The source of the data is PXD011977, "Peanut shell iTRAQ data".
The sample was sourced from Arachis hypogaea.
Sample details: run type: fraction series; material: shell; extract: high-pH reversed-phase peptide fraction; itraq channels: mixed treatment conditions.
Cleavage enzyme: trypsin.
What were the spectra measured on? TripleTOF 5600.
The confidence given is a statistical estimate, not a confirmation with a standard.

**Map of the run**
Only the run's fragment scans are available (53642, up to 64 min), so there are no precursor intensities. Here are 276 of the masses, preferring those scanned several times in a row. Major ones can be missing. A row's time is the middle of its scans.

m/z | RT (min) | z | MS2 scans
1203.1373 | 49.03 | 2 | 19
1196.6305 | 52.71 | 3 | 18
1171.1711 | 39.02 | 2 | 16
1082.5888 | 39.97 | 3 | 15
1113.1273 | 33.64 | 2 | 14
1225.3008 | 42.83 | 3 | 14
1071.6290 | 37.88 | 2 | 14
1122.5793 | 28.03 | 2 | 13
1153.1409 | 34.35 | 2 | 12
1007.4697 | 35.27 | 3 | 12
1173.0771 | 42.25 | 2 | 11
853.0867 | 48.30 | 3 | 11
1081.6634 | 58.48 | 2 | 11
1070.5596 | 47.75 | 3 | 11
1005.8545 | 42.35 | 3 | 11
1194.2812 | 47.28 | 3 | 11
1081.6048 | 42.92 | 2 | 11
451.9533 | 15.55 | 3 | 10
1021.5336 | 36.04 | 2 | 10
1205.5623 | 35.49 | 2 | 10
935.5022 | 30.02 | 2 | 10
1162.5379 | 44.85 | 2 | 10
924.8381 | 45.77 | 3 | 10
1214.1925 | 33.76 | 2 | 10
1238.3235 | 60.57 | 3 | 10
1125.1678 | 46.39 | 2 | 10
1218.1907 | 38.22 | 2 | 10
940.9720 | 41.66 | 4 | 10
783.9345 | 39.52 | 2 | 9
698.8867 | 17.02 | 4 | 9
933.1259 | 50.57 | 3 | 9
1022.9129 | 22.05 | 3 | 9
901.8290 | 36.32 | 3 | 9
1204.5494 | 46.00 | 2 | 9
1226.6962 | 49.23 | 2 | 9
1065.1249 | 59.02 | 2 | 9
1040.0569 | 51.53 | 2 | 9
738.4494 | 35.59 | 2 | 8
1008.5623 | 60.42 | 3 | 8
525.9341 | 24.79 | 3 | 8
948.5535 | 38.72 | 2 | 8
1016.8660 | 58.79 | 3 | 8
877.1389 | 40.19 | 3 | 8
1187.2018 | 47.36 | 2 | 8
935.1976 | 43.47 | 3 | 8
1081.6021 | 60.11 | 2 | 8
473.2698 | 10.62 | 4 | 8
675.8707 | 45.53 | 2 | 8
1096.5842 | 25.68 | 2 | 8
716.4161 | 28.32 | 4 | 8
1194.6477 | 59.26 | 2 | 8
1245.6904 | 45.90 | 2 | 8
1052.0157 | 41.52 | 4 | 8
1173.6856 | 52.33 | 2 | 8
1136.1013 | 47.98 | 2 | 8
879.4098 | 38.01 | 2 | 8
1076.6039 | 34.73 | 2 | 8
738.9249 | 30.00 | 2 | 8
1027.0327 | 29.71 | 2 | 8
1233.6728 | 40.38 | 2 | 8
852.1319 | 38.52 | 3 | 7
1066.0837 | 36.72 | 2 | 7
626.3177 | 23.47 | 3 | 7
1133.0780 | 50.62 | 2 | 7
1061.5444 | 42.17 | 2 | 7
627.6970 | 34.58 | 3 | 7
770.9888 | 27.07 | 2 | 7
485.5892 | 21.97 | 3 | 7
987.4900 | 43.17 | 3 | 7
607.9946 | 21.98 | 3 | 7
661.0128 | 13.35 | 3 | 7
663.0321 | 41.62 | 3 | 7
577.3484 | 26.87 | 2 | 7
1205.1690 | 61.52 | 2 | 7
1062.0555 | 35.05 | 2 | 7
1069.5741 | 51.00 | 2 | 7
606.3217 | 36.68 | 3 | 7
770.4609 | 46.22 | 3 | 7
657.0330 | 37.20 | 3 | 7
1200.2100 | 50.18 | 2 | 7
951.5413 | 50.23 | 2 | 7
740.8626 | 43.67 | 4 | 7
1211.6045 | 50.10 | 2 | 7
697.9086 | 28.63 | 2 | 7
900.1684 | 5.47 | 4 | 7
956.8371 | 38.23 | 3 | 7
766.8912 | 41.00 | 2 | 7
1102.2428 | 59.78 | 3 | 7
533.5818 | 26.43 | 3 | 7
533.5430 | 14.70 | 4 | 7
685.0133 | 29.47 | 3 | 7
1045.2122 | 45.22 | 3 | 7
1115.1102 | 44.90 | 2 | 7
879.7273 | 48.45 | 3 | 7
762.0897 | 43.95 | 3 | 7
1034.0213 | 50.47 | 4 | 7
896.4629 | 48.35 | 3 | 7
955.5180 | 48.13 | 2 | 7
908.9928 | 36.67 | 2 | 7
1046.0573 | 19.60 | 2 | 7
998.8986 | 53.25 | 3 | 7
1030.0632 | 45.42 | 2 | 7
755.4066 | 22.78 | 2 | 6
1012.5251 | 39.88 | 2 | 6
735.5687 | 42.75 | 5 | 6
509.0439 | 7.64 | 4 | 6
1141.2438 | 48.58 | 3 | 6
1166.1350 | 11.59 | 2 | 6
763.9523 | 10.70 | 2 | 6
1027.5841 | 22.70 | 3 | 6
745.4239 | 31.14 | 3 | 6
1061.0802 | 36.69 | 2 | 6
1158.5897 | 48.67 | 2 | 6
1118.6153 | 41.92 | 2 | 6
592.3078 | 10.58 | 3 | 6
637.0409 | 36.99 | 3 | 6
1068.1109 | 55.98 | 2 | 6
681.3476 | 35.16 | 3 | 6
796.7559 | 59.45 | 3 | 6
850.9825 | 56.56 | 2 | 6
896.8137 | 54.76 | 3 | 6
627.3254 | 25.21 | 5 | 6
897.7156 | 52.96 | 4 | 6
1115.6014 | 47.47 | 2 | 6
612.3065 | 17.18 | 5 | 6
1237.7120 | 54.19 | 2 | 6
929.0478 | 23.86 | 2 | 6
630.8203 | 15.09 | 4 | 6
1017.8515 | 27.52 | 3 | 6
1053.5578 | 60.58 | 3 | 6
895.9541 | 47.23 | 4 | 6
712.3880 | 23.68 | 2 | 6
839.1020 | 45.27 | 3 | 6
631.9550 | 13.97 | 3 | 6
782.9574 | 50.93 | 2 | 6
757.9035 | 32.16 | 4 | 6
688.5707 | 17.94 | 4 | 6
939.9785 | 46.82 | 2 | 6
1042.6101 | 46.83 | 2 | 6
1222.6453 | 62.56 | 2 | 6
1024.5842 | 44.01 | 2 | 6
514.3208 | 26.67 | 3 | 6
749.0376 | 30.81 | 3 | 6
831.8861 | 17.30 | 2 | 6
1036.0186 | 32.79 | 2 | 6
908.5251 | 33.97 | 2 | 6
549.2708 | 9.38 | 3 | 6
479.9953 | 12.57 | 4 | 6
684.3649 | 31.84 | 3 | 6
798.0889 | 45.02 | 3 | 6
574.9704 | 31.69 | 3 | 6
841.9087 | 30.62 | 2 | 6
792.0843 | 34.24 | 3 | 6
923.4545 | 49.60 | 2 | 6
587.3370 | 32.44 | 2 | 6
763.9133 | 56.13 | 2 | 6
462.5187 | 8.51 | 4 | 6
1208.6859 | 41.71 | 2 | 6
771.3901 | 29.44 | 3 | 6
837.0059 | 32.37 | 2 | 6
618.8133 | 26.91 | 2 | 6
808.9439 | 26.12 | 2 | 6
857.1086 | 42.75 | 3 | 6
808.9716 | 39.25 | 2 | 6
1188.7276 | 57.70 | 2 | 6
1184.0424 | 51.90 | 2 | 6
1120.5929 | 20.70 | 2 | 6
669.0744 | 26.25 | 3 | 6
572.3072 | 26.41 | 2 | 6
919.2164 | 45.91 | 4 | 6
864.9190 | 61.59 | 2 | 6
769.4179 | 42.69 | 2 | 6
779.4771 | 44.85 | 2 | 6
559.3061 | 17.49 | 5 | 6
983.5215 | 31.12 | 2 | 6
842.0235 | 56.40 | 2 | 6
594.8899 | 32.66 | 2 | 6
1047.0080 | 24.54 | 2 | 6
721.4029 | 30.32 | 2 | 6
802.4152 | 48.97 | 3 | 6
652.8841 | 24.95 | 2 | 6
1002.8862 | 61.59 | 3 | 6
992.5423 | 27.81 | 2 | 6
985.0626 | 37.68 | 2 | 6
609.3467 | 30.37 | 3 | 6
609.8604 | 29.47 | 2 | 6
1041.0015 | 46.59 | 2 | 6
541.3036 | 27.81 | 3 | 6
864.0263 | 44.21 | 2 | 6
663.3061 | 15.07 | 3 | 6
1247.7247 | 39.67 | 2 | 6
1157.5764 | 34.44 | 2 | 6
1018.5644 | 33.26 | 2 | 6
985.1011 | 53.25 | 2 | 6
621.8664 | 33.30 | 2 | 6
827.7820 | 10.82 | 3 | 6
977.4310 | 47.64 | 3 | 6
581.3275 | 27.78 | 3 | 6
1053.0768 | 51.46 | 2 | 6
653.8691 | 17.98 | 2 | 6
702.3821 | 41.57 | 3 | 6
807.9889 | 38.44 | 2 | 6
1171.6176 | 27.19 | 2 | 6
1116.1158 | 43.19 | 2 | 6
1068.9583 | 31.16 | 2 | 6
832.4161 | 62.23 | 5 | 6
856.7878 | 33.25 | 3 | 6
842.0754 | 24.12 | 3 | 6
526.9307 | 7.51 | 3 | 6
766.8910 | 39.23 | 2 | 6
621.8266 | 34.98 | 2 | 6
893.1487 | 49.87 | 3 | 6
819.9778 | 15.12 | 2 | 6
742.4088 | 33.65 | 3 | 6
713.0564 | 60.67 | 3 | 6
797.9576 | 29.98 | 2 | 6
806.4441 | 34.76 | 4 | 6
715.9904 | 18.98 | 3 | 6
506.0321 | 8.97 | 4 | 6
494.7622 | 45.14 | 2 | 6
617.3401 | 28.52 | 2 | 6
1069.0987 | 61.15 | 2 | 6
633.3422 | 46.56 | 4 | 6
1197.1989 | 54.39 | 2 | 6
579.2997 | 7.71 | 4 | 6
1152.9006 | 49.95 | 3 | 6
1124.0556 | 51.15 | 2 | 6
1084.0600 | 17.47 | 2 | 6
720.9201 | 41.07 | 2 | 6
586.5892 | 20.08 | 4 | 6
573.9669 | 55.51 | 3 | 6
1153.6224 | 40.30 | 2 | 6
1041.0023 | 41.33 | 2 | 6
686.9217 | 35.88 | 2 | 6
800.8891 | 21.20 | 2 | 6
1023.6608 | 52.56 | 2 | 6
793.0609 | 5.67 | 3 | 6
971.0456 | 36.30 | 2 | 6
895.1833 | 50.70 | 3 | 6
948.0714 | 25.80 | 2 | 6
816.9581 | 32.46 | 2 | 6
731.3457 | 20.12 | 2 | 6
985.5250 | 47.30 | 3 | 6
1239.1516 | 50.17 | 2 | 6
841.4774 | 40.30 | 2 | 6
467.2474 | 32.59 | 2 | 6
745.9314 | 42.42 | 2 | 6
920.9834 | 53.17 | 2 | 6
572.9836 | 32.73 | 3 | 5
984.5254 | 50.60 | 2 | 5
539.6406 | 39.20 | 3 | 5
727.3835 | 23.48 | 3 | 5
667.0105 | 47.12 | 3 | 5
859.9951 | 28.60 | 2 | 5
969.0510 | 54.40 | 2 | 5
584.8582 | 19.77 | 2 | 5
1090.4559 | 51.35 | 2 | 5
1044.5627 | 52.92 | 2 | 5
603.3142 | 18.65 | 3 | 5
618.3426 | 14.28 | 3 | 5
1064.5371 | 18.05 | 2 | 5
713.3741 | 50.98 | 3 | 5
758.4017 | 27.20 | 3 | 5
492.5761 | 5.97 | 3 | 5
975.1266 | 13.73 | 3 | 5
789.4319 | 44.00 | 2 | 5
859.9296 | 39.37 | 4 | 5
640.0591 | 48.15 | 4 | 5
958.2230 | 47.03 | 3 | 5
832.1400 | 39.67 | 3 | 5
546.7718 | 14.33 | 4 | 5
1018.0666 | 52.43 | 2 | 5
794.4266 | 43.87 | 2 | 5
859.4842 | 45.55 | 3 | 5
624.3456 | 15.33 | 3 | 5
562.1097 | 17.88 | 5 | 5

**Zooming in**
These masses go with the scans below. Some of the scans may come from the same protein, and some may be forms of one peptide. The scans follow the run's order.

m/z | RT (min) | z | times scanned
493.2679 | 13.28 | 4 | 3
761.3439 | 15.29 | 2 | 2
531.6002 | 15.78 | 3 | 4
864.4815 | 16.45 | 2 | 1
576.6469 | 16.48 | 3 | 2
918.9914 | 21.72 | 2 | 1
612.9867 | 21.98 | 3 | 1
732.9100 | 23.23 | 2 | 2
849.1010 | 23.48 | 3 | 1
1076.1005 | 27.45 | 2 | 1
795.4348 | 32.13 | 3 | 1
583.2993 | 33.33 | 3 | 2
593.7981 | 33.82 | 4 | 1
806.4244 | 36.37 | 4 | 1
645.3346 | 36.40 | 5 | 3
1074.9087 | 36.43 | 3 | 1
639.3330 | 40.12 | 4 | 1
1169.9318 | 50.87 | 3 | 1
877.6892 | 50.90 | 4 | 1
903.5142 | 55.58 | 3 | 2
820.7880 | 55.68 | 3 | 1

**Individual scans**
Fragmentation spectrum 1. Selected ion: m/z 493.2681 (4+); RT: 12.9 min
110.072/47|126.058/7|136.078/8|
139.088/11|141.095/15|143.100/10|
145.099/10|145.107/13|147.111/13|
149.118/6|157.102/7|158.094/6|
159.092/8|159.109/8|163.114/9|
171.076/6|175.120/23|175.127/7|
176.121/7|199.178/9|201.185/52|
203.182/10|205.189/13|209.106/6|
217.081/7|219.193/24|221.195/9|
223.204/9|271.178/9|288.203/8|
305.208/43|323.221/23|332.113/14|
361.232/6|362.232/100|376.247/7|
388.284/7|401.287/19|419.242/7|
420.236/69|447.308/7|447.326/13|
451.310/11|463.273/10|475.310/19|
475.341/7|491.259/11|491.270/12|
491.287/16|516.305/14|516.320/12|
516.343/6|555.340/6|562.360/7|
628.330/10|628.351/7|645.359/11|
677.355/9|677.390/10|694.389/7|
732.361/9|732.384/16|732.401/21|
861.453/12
Ranking:
1) [iTRAQ8plex]-GLSDK[iTRAQ8plex]ESEDLIR | weak
2) [iTRAQ8plex]-GISDK[iTRAQ8plex]ESEDLIR | weak
I/L variants: identical fragment masses.
Source protein: Hcy-binding domain-containing protein (Ahy_A06g026462, A0A445CKI1)
Annotated peaks for the first candidate:
* 175.120 = y1
* 288.203 = y2
* 401.287 = y3
* 516.320 = y4
* 645.359 = y5
* 732.384 = y6
* 362.232 = b1
* 475.310 = b2
* 562.360 = b3
* 677.390 = b4
* 555.340 = b5^2+
* 158.094 = y1-NH3
* 271.178 = y2-NH3
* 628.330 = y5-NH3
* 447.326 = a2
* 176.121 = y1 isotope

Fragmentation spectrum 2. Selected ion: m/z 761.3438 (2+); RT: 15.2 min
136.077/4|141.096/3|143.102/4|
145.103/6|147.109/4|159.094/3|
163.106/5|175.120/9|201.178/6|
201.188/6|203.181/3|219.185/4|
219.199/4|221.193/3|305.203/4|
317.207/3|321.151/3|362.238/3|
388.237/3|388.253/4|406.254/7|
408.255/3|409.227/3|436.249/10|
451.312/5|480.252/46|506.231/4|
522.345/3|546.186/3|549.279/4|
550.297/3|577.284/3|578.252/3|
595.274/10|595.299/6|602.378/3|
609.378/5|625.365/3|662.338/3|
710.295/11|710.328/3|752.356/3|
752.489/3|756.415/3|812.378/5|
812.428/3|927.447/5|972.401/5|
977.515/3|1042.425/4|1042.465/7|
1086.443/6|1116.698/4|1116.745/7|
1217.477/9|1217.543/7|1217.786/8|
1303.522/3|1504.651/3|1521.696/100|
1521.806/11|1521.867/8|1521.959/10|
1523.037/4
Ranking:
1) [iTRAQ8plex]-MNFDDN[Deamidated]AAYR | very strong
Source protein: Succinate--CoA ligase [ADP-forming] subunit beta, mitochondrial (Ahy_A02g009260, A0A445EGP6)
Annotated peaks:
* 175.120 = y1
* 409.227 = y3
* 480.252 = y4
* 595.274 = y5
* 972.401 = y8
* 1086.443 = y9
* 436.249 = b1
* 550.297 = b2
* 812.378 = b4
* 1042.465 = b6
* 321.151 = y2-NH3
* 578.252 = y5-NH3
* 408.255 = a1
* 752.356 = parent-H2O^2+
* 1521.696 = parent
* 136.077 = imm(Y)

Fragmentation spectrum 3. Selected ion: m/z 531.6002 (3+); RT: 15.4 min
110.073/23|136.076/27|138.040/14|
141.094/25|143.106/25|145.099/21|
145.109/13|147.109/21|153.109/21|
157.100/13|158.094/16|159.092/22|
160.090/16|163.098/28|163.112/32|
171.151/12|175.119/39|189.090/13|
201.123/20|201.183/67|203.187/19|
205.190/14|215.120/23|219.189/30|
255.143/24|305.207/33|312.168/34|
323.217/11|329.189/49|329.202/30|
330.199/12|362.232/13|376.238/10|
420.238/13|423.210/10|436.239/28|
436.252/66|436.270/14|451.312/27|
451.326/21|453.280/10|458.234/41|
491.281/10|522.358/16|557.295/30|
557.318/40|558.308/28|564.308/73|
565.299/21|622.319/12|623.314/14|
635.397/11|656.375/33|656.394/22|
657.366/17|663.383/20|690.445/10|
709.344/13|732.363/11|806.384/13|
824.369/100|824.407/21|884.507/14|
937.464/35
Ranking:
1) [iTRAQ8plex]-MEGSDIVVEGPR | very strong
Source protein: PGR5-like protein (Ahy_A01g002316, A0A445EQI1)
Annotated peaks:
* 175.119 = y1
* 329.189 = y3
* 458.234 = y4
* 557.295 = y5
* 656.375 = y6
* 436.252 = b1
* 565.299 = b2
* 622.319 = b3
* 709.344 = b4
* 824.369 = b5
* 937.464 = b6
* 158.094 = y1-NH3
* 255.143 = y2-NH3
* 312.168 = y3-NH3

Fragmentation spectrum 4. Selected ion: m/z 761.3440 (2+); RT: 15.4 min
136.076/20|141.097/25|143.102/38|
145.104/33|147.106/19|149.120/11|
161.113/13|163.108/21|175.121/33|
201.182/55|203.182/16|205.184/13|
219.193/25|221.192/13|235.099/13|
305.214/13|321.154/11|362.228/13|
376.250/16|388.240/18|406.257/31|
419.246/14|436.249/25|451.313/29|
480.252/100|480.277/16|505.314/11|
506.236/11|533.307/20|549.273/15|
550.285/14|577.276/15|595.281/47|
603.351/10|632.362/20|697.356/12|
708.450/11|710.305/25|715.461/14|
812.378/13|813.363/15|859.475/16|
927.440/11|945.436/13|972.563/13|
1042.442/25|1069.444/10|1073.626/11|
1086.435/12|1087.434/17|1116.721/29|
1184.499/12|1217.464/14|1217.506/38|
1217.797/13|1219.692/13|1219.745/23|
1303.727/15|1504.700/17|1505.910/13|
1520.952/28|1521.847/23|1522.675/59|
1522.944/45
Same precursor as scan 2 and at about the same time. Shared peaks include that scan's b1, b2, b4, b6, y1, y4, y5 and y9.
Ranking:
1) [iTRAQ8plex]-MNFDDN[Deamidated]AAYR | very strong
Source protein: Succinate--CoA ligase [ADP-forming] subunit beta, mitochondrial (Ahy_A02g009260, A0A445EGP6)
Annotated peaks:
* 175.121 = y1
* 480.252 = y4
* 595.281 = y5
* 710.305 = y6
* 1086.435 = y9
* 436.249 = b1
* 550.285 = b2
* 697.356 = b3
* 812.378 = b4
* 1042.442 = b6
* 1184.499 = b8
* 321.154 = y2-NH3
* 136.076 = imm(Y)

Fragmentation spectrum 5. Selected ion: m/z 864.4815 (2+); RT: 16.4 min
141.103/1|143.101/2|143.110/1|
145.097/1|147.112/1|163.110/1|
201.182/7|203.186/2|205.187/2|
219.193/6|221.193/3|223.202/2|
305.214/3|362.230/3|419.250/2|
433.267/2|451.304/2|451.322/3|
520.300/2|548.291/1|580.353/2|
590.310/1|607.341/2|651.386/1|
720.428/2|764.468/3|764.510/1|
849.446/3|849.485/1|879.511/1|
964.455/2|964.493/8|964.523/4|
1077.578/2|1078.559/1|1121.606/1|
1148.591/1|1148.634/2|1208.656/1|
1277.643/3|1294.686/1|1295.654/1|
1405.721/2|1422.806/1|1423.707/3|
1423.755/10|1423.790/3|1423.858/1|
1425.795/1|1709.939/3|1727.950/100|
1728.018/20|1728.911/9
Ranking:
1) [iTRAQ8plex]-GGTSIEDLAEK[iTRAQ8plex] | very strong
Source protein: Succinate--CoA ligase [ADP-forming] subunit beta, mitochondrial (Ahy_A02g009260, A0A445EGP6)
Annotated peaks:
* 451.322 = y1
* 580.353 = y2
* 651.386 = y3
* 764.468 = y4
* 879.511 = y5
* 1121.606 = y7
* 1208.656 = y8
* 362.230 = b1
* 419.250 = b2
* 520.300 = b3
* 607.341 = b4
* 720.428 = b5
* 849.446 = b6
* 964.493 = b7
* 1077.578 = b8
* 1148.591 = b9
* 1277.643 = b10
* 1727.950 = parent

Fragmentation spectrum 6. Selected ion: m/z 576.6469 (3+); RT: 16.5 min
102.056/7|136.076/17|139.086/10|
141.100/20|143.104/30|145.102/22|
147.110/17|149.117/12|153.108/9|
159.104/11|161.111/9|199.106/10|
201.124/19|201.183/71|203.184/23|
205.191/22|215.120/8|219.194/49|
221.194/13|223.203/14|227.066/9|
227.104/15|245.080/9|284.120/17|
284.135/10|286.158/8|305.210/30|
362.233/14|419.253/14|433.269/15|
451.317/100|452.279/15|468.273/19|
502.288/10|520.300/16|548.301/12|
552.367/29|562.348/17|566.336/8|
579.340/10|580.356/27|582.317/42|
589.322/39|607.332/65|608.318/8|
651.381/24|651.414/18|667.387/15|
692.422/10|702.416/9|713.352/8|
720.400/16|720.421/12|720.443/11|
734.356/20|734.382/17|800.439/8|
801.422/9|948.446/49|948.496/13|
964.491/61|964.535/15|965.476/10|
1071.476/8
Same neutral mass as scan 5, in a different charge state and at about the same time. Recurring here: scan 5's b1, b2, b3, b4, b5, b7, y1 and y2.
Ranking:
1) [iTRAQ8plex]-GGTSIEDLAEK[iTRAQ8plex] | very strong
Source protein: Succinate--CoA ligase [ADP-forming] subunit beta, mitochondrial (Ahy_A02g009260, A0A445EGP6)
Annotated peaks:
* 451.317 = y1
* 580.356 = y2
* 362.233 = b1
* 419.253 = b2
* 520.300 = b3
* 607.332 = b4
* 720.421 = b5
* 964.491 = b7
* 562.348 = y2-H2O
* 502.288 = b3-H2O
* 589.322 = b4-H2O
* 579.340 = a4
* 692.422 = a5
* 102.056 = imm(E)
* 305.210 = intact tag

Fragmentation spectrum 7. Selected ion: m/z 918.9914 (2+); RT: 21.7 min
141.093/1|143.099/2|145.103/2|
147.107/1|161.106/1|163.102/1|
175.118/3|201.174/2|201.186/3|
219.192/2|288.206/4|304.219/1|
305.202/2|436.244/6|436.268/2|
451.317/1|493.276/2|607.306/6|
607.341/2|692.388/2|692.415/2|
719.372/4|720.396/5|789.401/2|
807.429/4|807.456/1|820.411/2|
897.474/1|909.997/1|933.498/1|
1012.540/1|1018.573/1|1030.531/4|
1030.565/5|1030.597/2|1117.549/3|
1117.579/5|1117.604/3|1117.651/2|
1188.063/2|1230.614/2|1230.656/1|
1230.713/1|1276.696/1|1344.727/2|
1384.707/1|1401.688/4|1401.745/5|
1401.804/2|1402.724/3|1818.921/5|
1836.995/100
Ranking:
1) [iTRAQ8plex]-MGNISPLTGTSGEIR | very strong
Source protein: Peroxidase (Ahy_B08g093316, A0A444Y5S7)
Annotated peaks:
* 175.118 = y1
* 288.206 = y2
* 719.372 = y7
* 820.411 = y8
* 933.498 = y9
* 1030.565 = y10
* 1117.579 = y11
* 1230.656 = y12
* 1344.727 = y13
* 1401.745 = y14
* 493.276 = b2
* 607.306 = b3
* 720.396 = b4
* 807.429 = b5
* 1276.696 = b10
* 1012.540 = y10-H2O
* 1384.707 = y14-NH3
* 1402.724 = b12-H2O
* 909.997 = parent-H2O^2+

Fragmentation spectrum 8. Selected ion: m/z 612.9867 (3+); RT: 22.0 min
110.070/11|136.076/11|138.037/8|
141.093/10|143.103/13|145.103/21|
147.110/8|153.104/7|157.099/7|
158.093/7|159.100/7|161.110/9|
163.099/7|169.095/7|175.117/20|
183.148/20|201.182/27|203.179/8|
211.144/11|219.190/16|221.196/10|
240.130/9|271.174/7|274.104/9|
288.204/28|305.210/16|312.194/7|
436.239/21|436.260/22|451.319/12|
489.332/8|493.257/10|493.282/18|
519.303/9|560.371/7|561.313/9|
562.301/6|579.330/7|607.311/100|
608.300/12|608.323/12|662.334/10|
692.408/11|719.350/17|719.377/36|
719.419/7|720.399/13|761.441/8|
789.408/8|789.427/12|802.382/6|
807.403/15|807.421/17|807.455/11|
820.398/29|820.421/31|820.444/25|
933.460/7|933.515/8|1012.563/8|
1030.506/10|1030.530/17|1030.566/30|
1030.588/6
Same neutral mass as scan 7, at another charge and at about the same time. The peaks in common include that scan's b4, b5, y1, y2, y7, y8, y9 and y10.
Ranking:
1) [iTRAQ8plex]-MGNISPLTGTSGEIR | very strong
Source protein: Peroxidase (Ahy_B08g093316, A0A444Y5S7)
Annotated peaks:
* 175.117 = y1
* 288.204 = y2
* 662.334 = y6
* 719.377 = y7
* 820.421 = y8
* 933.515 = y9
* 1030.566 = y10
* 436.260 = b1
* 493.282 = b2
* 607.311 = b3
* 720.399 = b4
* 807.421 = b5
* 158.093 = y1-NH3
* 271.174 = y2-NH3
* 789.427 = b5-H2O
* 579.330 = a3
* 692.408 = a4
* 183.148 = internal PL-CO
* 211.144 = internal PL
* 274.104 = internal SGE
* 312.194 = internal PLT

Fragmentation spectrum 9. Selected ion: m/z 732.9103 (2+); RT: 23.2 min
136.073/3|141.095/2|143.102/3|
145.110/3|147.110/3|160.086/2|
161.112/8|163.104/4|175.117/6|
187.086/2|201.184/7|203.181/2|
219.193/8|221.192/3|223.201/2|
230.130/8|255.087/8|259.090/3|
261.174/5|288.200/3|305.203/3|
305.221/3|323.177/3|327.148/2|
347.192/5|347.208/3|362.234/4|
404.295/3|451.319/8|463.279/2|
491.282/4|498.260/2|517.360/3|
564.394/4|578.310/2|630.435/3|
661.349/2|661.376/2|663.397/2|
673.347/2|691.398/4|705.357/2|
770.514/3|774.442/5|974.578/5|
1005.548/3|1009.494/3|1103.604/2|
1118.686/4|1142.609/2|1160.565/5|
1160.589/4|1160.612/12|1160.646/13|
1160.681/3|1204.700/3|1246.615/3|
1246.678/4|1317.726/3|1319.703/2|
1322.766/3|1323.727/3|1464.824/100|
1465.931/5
Ranking:
1) [iTRAQ8plex]-GESLISNLATR | strong
Source protein: Glycosyl hydrolase family 13 catalytic domain-containing protein (Ahy_B06g080068, A0A444YH16)
Annotated peaks:
* 175.117 = y1
* 347.208 = y3
* 661.376 = y6
* 774.442 = y7
* 974.578 = y9
* 1103.604 = y10
* 362.234 = b1
* 491.282 = b2
* 578.310 = b3
* 691.398 = b4
* 1005.548 = b7
* 463.279 = a2
* 663.397 = a4

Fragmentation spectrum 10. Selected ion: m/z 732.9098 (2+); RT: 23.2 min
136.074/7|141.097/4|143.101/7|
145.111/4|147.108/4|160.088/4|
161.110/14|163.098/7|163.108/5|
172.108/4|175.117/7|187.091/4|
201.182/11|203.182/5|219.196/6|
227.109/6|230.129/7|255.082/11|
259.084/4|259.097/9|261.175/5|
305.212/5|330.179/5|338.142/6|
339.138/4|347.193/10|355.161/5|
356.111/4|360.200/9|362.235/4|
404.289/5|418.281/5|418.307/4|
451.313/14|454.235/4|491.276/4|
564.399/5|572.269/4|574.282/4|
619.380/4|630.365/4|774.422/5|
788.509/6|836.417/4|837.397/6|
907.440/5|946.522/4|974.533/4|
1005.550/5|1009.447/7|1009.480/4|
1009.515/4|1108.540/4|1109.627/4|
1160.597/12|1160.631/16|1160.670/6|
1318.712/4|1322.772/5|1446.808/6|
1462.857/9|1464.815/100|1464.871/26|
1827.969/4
The same precursor as scan 9 and at about the same time. The peaks in common include scan 9's b1, b2, b7 and y1.
Ranking:
1) [iTRAQ8plex]-GESLISNLATR | strong
Source protein: Glycosyl hydrolase family 13 catalytic domain-containing protein (Ahy_B06g080068, A0A444YH16)
Annotated peaks:
* 175.117 = y1
* 362.235 = b1
* 491.276 = b2
* 1005.550 = b7
* 330.179 = y3-NH3
* 305.212 = intact tag

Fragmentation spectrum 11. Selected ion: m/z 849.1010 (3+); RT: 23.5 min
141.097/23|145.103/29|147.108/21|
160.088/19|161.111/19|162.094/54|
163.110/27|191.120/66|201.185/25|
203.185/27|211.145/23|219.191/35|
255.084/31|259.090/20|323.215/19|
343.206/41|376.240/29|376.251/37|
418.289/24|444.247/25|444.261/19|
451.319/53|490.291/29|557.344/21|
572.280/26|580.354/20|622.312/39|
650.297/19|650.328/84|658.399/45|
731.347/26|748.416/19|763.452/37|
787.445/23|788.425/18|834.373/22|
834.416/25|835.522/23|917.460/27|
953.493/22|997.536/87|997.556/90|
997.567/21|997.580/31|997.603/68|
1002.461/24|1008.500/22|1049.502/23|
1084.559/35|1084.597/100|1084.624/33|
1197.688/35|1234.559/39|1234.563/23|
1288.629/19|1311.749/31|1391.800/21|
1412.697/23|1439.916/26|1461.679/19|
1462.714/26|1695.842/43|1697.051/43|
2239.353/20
Ranking:
1) [iTRAQ8plex]-ANC[Carbamidomethyl]PSTGGNANLSPLETLTPAR | very strong
Source protein: Peroxidase (Ahy_B08g093316, A0A444Y5S7)
Annotated peaks:
* 343.206 = y3
* 444.261 = y4
* 557.344 = y5
* 658.399 = y6
* 787.445 = y7
* 997.567 = y9
* 1084.597 = y10
* 1197.688 = y11
* 1311.749 = y12
* 376.251 = b1
* 490.291 = b2
* 650.328 = b3
* 834.416 = b5
* 1049.502 = b8
* 1234.563 = b10
* 1461.679 = b12
* 917.460 = b6-H2O

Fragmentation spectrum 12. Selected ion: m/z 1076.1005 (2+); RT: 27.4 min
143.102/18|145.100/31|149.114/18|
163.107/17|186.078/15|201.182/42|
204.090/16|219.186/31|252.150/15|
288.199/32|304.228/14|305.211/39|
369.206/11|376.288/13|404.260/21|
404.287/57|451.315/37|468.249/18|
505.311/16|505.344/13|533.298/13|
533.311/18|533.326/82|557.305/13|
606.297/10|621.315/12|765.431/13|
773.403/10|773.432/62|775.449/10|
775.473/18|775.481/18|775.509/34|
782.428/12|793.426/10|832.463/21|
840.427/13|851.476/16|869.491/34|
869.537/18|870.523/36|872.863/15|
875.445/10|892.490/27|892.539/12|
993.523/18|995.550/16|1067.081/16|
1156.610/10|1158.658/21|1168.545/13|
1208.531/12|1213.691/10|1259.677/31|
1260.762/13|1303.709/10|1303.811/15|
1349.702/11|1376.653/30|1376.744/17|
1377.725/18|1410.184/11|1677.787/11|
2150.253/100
Ranking:
1) [iTRAQ8plex]-VEPYVTYGYPNLK[iTRAQ8plex] | very strong
Source protein: 60S ribosomal protein (Ahy_B06g086064, A0A444YWM5)
Annotated peaks:
* 451.315 = y1
* 775.509 = y4
* 1158.658 = y7
* 1259.677 = y8
* 404.287 = b1
* 533.326 = b2
* 793.426 = b4
* 1156.610 = b7
* 376.288 = a1
* 1067.081 = parent-H2O^2+
* 305.211 = intact tag

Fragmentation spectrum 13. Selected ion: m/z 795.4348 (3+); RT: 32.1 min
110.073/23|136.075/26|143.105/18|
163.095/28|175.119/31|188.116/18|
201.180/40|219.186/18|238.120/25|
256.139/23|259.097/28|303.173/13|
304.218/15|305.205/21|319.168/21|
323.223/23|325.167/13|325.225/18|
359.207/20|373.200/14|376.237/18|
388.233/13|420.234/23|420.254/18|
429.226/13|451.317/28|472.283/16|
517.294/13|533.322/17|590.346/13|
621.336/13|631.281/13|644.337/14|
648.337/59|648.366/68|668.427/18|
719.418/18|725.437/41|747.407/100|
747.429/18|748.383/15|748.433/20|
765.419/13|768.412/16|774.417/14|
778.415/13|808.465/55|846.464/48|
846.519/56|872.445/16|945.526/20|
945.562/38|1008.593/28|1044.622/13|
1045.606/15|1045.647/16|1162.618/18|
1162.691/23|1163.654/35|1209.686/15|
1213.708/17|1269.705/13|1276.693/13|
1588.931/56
Ranking:
1) [iTRAQ8plex]-DLDVVVVNPGTVM[Oxidation]GPVISPR | strong
Source protein: NAD-dependent epimerase/dehydratase domain-containing protein (Ahy_A07g032501, A0A445C727)
Annotated peaks:
* 175.119 = y1
* 359.207 = y3
* 472.283 = y4
* 725.437 = y7
* 420.234 = b1
* 533.322 = b2
* 747.429 = b4
* 945.562 = b6
* 1044.622 = b7
* 808.465 = y8-CH4SO
* 1276.693 = y13-CH4SO

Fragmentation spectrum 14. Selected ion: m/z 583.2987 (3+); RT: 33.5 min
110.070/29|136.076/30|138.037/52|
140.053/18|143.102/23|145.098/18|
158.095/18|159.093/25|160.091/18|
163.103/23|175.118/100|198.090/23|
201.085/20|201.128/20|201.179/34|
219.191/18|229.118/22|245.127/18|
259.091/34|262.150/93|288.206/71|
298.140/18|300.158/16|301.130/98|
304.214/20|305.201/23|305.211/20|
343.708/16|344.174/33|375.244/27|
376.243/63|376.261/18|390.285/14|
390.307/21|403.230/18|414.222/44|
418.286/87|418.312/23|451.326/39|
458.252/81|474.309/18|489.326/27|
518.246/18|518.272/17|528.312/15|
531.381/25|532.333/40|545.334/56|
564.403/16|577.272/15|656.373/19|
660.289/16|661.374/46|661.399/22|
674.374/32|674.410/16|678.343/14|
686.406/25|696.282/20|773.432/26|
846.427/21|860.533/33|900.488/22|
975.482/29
Ranking:
1) YHLYTPAEVEAVISR | very strong
Source protein: Proteasome alpha-type subunits domain-containing protein (Ahy_B09g099764, A0A444XVQ8)
Annotated peaks:
* 175.118 = y1
* 262.150 = y2
* 474.309 = y4
* 545.334 = y5
* 674.374 = y6
* 301.130 = b2
* 577.272 = b4
* 846.427 = b7
* 158.095 = y1-NH3
* 245.127 = y2-NH3
* 528.312 = y5-NH3
* 656.373 = y6-H2O
* 678.343 = b12-H2O^2+
* 298.140 = internal PAE
* 110.070 = imm(H)
* 136.076 = imm(Y)

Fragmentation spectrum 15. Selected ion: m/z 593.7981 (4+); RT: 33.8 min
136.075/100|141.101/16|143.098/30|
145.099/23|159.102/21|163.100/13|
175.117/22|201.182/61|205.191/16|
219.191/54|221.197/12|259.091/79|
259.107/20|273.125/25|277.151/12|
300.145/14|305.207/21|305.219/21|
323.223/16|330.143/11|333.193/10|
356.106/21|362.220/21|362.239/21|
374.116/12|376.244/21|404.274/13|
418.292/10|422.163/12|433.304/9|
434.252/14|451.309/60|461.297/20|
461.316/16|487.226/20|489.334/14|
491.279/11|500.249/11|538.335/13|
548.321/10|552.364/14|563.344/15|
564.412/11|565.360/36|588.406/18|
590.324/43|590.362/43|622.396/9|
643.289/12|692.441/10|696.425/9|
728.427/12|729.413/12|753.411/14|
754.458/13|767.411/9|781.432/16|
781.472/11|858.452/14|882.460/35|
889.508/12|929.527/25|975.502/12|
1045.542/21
Ranking:
1) [iTRAQ8plex]-GVEYEYIEEDIYNK[iTRAQ8plex] | very strong
Source protein: glutathione transferase (Ahy_B03g061677, A0A444ZRE8)
Annotated peaks:
* 451.309 = y1
* 565.360 = y2
* 728.427 = y3
* 362.239 = b1
* 461.297 = b2
* 753.411 = b4
* 882.460 = b5
* 433.304 = a2
* 136.075 = imm(Y)

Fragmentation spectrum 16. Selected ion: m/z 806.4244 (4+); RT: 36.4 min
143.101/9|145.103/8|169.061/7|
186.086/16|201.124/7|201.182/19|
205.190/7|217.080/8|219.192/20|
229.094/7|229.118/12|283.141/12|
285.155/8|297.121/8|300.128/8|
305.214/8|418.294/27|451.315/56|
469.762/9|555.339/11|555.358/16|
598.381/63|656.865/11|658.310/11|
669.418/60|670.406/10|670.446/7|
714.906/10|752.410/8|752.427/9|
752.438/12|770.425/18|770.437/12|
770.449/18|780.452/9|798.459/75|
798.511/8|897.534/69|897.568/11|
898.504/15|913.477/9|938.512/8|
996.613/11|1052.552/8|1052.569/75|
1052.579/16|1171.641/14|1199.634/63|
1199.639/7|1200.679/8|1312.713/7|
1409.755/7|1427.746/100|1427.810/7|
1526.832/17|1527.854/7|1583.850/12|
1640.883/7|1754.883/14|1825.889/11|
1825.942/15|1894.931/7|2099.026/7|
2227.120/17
Ranking:
1) [iTRAQ8plex]-LHGGTPANFLDVGGNASEGQVVEAFK[iTRAQ8plex] | very strong
Source protein: Succinate--CoA ligase [ADP-forming] subunit beta, mitochondrial (Ahy_A02g009260, A0A445EGP6)
Annotated peaks:
* 451.315 = y1
* 598.381 = y2
* 669.418 = y3
* 798.459 = y4
* 897.534 = y5
* 996.613 = y6
* 418.294 = b1
* 555.358 = b2
* 770.449 = b5
* 469.762 = b7^2+
* 1052.579 = b8
* 1199.639 = b9
* 1312.713 = b10
* 656.865 = b10^2+
* 1427.746 = b11
* 1526.832 = b12
* 1583.850 = b13
* 1640.883 = b14
* 1754.883 = b15
* 1825.942 = b16
* 913.477 = b16^2+
* 2099.026 = b19
* 2227.120 = b20
* 780.452 = y4-H2O
* 752.438 = b5-H2O
* 1409.755 = b11-H2O
* 1894.931 = b17-H2O
* 1171.641 = a9
* 186.086 = internal AN
* 201.124 = internal LD-CO
* 217.080 = internal SE
* 229.118 = internal LD
* 283.141 = internal PAN
* 285.155 = internal GQV
* 300.128 = internal GGNA

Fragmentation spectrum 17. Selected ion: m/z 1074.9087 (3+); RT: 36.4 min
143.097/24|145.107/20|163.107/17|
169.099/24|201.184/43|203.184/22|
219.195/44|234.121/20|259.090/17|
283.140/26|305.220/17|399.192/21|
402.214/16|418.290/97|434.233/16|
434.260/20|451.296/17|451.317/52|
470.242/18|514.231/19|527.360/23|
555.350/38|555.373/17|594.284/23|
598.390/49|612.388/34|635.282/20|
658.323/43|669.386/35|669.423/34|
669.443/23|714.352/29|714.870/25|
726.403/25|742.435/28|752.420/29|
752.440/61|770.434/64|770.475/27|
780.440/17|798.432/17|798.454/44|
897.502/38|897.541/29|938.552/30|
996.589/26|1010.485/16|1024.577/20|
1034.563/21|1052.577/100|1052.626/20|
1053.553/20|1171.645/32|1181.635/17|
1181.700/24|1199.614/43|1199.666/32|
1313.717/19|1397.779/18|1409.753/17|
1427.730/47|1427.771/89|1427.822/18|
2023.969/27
The same neutral mass as scan 16, at another charge and at about the same time. Shared peaks include scan 16's b8, b9, b11, y1, y2, y3, y4 and y5.
Ranking:
1) [iTRAQ8plex]-LHGGTPANFLDVGGNASEGQVVEAFK[iTRAQ8plex] | very strong
Source protein: Succinate--CoA ligase [ADP-forming] subunit beta, mitochondrial (Ahy_A02g009260, A0A445EGP6)
Annotated peaks:
* 451.317 = y1
* 598.390 = y2
* 669.423 = y3
* 798.454 = y4
* 897.541 = y5
* 996.589 = y6
* 1181.700 = y8
* 1397.779 = y10
* 418.290 = b1
* 555.350 = b2
* 612.388 = b3
* 669.386 = b4
* 770.434 = b5
* 434.260 = b6^2+
* 938.552 = b7
* 1052.577 = b8
* 1199.666 = b9
* 1427.771 = b11
* 752.440 = b5-H2O
* 1034.563 = b8-H2O
* 1181.635 = b9-H2O
* 1409.753 = b11-H2O
* 527.360 = a2
* 169.099 = internal PA
* 283.140 = internal PAN
* 658.323 = internal PANFLD

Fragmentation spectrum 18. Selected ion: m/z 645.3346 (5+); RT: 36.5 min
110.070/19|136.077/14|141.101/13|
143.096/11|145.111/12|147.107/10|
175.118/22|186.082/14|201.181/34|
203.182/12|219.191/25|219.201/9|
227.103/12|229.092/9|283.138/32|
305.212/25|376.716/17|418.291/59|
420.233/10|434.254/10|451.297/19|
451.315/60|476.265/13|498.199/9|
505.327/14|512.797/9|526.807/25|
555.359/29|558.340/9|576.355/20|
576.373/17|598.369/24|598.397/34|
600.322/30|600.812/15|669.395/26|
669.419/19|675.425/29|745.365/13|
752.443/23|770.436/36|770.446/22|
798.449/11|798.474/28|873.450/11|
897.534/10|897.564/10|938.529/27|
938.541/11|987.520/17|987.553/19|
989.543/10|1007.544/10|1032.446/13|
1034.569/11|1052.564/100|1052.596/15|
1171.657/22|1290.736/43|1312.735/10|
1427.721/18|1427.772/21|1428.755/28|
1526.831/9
Same neutral mass as scan 16, at another charge and at about the same time. The peaks in common include that scan's b8, b10, b11, b12, y1, y3, y4 and y5.
Ranking:
1) [iTRAQ8plex]-LHGGTPANFLDVGGNASEGQVVEAFK[iTRAQ8plex] | very strong
Source protein: Succinate--CoA ligase [ADP-forming] subunit beta, mitochondrial (Ahy_A02g009260, A0A445EGP6)
Annotated peaks:
* 451.315 = y1
* 598.397 = y2
* 669.419 = y3
* 798.474 = y4
* 897.534 = y5
* 418.291 = b1
* 555.359 = b2
* 669.395 = b4
* 770.446 = b5
* 434.254 = b6^2+
* 938.541 = b7
* 1052.564 = b8
* 600.322 = b9^2+
* 1312.735 = b10
* 1427.772 = b11
* 1526.831 = b12
* 752.443 = b5-H2O
* 376.716 = b5-H2O^2+
* 1034.569 = b8-H2O
* 229.092 = internal GGN
* 283.138 = internal PAN
* 110.070 = imm(H)
* 305.212 = intact tag

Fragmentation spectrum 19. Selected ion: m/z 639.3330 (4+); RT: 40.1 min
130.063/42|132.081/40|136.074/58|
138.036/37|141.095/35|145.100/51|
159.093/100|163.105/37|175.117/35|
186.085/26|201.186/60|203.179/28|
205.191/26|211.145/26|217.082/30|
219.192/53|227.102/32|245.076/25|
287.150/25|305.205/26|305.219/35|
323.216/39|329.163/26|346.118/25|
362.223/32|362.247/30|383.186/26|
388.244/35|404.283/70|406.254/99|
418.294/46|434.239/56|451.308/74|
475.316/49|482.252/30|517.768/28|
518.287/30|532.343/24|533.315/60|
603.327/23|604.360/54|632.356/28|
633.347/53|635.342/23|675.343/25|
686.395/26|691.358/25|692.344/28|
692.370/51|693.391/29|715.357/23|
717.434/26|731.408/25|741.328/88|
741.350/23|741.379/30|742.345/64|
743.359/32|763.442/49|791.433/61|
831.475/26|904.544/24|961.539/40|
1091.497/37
Ranking:
1) [iTRAQ8plex]-MHLYNAWLPPPLAAQTAAER | moderate
2) [iTRAQ8plex]-LGEIGDQRASATNHETHTRR selected as M+1 | very weak
More than one sequence is compatible with the scan.
Source protein: Proteasome activator subunit 4 (Ahy_A01g004510, A0A445EW91), if the peptide is right
Annotated peaks for the first candidate:
* 175.117 = y1
* 675.343 = y6
* 686.395 = b3
* 482.252 = b5^2+
* 517.768 = b6^2+
* 329.163 = y6-H2O^2+
* 136.074 = imm(Y)
* 159.093 = imm(W)

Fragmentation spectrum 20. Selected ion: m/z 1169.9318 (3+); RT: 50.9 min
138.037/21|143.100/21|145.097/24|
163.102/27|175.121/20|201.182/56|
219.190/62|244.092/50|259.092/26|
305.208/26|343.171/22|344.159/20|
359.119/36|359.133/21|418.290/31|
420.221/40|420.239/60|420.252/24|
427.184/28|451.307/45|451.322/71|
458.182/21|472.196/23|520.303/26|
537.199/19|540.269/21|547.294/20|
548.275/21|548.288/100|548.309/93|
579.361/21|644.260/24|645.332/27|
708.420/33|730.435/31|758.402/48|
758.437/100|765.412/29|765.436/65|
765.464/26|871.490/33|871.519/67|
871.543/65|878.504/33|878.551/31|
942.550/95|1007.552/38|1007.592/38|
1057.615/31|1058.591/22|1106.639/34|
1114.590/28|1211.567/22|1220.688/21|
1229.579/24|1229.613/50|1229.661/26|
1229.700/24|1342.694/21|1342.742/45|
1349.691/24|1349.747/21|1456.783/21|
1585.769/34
Ranking:
1) [iTRAQ8plex]-DQPILADGDINEDVDMLENVELGEQK[iTRAQ8plex] | very strong
Source protein: SART-1 family protein (Ahy_A04g021487, A0A445DKH3)
Annotated peaks:
* 451.322 = y1
* 708.420 = y3
* 765.436 = y4
* 1007.552 = y6
* 1106.639 = y7
* 1220.688 = y8
* 1349.747 = y9
* 420.239 = b1
* 548.288 = b2
* 758.437 = b4
* 871.519 = b5
* 942.550 = b6
* 1114.590 = b8
* 1229.613 = b9
* 1342.694 = b10
* 1456.783 = b11
* 520.303 = a2
* 730.435 = a4
* 244.092 = internal ADG
* 359.119 = internal NED

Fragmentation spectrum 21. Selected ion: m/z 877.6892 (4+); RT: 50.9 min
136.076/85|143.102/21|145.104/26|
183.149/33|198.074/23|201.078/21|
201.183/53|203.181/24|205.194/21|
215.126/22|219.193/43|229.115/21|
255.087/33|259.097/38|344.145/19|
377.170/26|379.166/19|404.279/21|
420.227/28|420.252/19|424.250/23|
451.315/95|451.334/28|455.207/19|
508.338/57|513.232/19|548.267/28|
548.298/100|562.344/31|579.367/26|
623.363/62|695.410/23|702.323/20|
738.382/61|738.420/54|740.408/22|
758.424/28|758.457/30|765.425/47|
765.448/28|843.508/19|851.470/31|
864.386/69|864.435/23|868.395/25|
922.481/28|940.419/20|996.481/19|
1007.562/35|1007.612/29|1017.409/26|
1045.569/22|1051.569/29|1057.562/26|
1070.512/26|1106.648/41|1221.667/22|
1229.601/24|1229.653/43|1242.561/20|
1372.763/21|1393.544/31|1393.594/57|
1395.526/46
Same neutral mass as scan 20, in a different charge state and at about the same time. Recurring here: that scan's b2, b4, y1, y4, y6 and y7.
Ranking:
1) [iTRAQ8plex]-DQPILADGDINEDVDMLENVELGEQK[iTRAQ8plex] | strong
Source protein: SART-1 family protein (Ahy_A04g021487, A0A445DKH3)
Annotated peaks:
* 451.315 = y1
* 579.367 = y2
* 765.448 = y4
* 1007.562 = y6
* 1106.648 = y7
* 548.298 = b2
* 758.424 = b4
* 1229.653 = b9
* 562.344 = y2-NH3
* 344.145 = internal EDV

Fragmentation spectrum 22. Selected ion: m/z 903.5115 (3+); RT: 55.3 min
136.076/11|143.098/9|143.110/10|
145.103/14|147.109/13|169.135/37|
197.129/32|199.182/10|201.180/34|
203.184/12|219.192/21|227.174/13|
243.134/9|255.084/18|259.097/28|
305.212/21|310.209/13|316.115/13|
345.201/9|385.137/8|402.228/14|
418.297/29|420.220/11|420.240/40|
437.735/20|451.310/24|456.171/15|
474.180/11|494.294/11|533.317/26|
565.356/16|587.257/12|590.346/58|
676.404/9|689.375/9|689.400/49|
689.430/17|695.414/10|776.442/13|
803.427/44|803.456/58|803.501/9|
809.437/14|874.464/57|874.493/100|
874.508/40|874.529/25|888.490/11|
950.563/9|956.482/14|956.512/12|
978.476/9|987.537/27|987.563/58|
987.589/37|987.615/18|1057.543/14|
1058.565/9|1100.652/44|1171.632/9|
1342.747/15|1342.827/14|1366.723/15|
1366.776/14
Ranking:
1) [iTRAQ8plex]-DLGVNAILLEPVLTFDENK[iTRAQ8plex] | very strong
Source protein: Glycosyl hydrolase family 13 catalytic domain-containing protein (Ahy_B06g080068, A0A444YH16)
Annotated peaks:
* 451.310 = y1
* 565.356 = y2
* 809.437 = y4
* 956.512 = y5
* 1057.543 = y6
* 1366.776 = y9
* 420.240 = b1
* 533.317 = b2
* 590.346 = b3
* 689.400 = b4
* 803.456 = b5
* 874.493 = b6
* 987.589 = b7
* 1100.652 = b8
* 676.404 = y3-H2O
* 305.212 = intact tag

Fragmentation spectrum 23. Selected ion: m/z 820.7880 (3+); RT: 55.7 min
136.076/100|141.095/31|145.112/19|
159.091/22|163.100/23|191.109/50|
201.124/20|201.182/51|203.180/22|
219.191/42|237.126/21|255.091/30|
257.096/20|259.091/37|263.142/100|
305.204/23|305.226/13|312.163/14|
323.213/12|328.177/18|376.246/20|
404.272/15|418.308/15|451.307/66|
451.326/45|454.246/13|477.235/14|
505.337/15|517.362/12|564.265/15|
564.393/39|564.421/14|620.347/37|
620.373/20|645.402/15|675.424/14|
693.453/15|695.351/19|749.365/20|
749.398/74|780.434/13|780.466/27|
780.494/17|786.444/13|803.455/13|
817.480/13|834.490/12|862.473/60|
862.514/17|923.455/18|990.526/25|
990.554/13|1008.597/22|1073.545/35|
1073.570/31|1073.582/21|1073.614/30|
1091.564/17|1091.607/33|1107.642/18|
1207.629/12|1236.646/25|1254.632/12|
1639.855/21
Ranking:
1) [iTRAQ8plex]-SLDELQTYVVDISELK[iTRAQ8plex] | very strong
Source protein: Homeobox domain-containing protein (Ahy_B03g068431, A0A445A9N5)
Annotated peaks:
* 451.326 = y1
* 564.393 = y2
* 693.453 = y3
* 780.466 = y4
* 1008.597 = y6
* 1107.642 = y7
* 505.337 = b2
* 620.347 = b3
* 749.398 = b4
* 862.473 = b5
* 990.554 = b6
* 1091.607 = b7
* 1254.632 = b8
* 675.424 = y3-H2O
* 1073.582 = b7-H2O
* 1236.646 = b8-H2O
* 834.490 = a5
* 477.235 = internal YVVD
* 136.076 = imm(Y)

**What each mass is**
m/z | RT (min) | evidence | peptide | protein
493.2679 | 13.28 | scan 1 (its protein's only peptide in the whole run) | [iTRAQ8plex]-GLSDK[iTRAQ8plex]ESEDLIR (I or L uncertain) | Hcy-binding domain-containing protein (A0A445CKI1) (rests on one peptide)
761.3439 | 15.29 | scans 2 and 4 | [iTRAQ8plex]-MNFDDN[Deamidated]AAYR | Succinate--CoA ligase [ADP-forming] subunit beta, mitochondrial (A0A445EGP6)
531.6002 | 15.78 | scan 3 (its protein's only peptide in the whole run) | [iTRAQ8plex]-MEGSDIVVEGPR | PGR5-like protein (A0A445EQI1) (rests on one peptide)
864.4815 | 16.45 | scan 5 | [iTRAQ8plex]-GGTSIEDLAEK[iTRAQ8plex] | Succinate--CoA ligase [ADP-forming] subunit beta, mitochondrial (A0A445EGP6)
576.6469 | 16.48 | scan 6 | [iTRAQ8plex]-GGTSIEDLAEK[iTRAQ8plex] | Succinate--CoA ligase [ADP-forming] subunit beta, mitochondrial (A0A445EGP6)
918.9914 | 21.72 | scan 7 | [iTRAQ8plex]-MGNISPLTGTSGEIR | Peroxidase (A0A444Y5S7)
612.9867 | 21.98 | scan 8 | [iTRAQ8plex]-MGNISPLTGTSGEIR | Peroxidase (A0A444Y5S7)
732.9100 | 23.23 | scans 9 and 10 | [iTRAQ8plex]-GESLISNLATR | Glycosyl hydrolase family 13 catalytic domain-containing protein (A0A444YH16)
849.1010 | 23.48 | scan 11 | [iTRAQ8plex]-ANC[Carbamidomethyl]PSTGGNANLSPLETLTPAR | Peroxidase (A0A444Y5S7)
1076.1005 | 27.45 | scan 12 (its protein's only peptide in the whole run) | [iTRAQ8plex]-VEPYVTYGYPNLK[iTRAQ8plex] | 60S ribosomal protein (A0A444YWM5) (rests on one peptide)
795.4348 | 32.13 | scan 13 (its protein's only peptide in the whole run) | [iTRAQ8plex]-DLDVVVVNPGTVM[Oxidation]GPVISPR | NAD-dependent epimerase/dehydratase domain-containing protein (A0A445C727) (rests on one peptide)
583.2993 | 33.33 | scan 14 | YHLYTPAEVEAVISR | Proteasome alpha-type subunits domain-containing protein (A0A444XVQ8)
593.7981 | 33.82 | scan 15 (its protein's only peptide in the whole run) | [iTRAQ8plex]-GVEYEYIEEDIYNK[iTRAQ8plex] | glutathione transferase (A0A444ZRE8) (rests on one peptide)
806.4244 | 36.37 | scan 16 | [iTRAQ8plex]-LHGGTPANFLDVGGNASEGQVVEAFK[iTRAQ8plex] | Succinate--CoA ligase [ADP-forming] subunit beta, mitochondrial (A0A445EGP6)
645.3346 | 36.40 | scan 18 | [iTRAQ8plex]-LHGGTPANFLDVGGNASEGQVVEAFK[iTRAQ8plex] | Succinate--CoA ligase [ADP-forming] subunit beta, mitochondrial (A0A445EGP6)
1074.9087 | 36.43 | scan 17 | [iTRAQ8plex]-LHGGTPANFLDVGGNASEGQVVEAFK[iTRAQ8plex] | Succinate--CoA ligase [ADP-forming] subunit beta, mitochondrial (A0A445EGP6)
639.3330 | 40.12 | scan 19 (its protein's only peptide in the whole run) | [iTRAQ8plex]-MHLYNAWLPPPLAAQTAAER (uncertain) | Proteasome activator subunit 4 (A0A445EW91), if the peptide is right (rests on one peptide)
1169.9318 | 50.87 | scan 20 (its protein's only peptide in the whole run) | [iTRAQ8plex]-DQPILADGDINEDVDMLENVELGEQK[iTRAQ8plex] | SART-1 family protein (A0A445DKH3) (rests on one peptide)
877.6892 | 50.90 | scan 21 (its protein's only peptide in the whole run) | [iTRAQ8plex]-DQPILADGDINEDVDMLENVELGEQK[iTRAQ8plex] | SART-1 family protein (A0A445DKH3) (rests on one peptide)
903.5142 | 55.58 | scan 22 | [iTRAQ8plex]-DLGVNAILLEPVLTFDENK[iTRAQ8plex] | Glycosyl hydrolase family 13 catalytic domain-containing protein (A0A444YH16)
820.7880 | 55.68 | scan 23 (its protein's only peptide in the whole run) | [iTRAQ8plex]-SLDELQTYVVDISELK[iTRAQ8plex] | Homeobox domain-containing protein (A0A445A9N5) (rests on one peptide)

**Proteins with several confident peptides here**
- Scans 2, 4, 5, 6, 16, 17 and 18: 3 peptides of Succinate--CoA ligase [ADP-forming] subunit beta, mitochondrial (Ahy_A02g009260, A0A445EGP6). These scans cover residues 164-174, 251-260 and 313-338 of its 421 residues.
- Scans 7, 8 and 11: 2 peptides of Peroxidase (Ahy_B08g093316, A0A444Y5S7). These scans cover residues 227-248 and 301-315 of its 322 residues.
- Scans 9, 10 and 22: 2 peptides of Glycosyl hydrolase family 13 catalytic domain-containing protein (Ahy_B06g080068, A0A444YH16). These scans cover residues 398-416 and 600-610 of its 873 residues.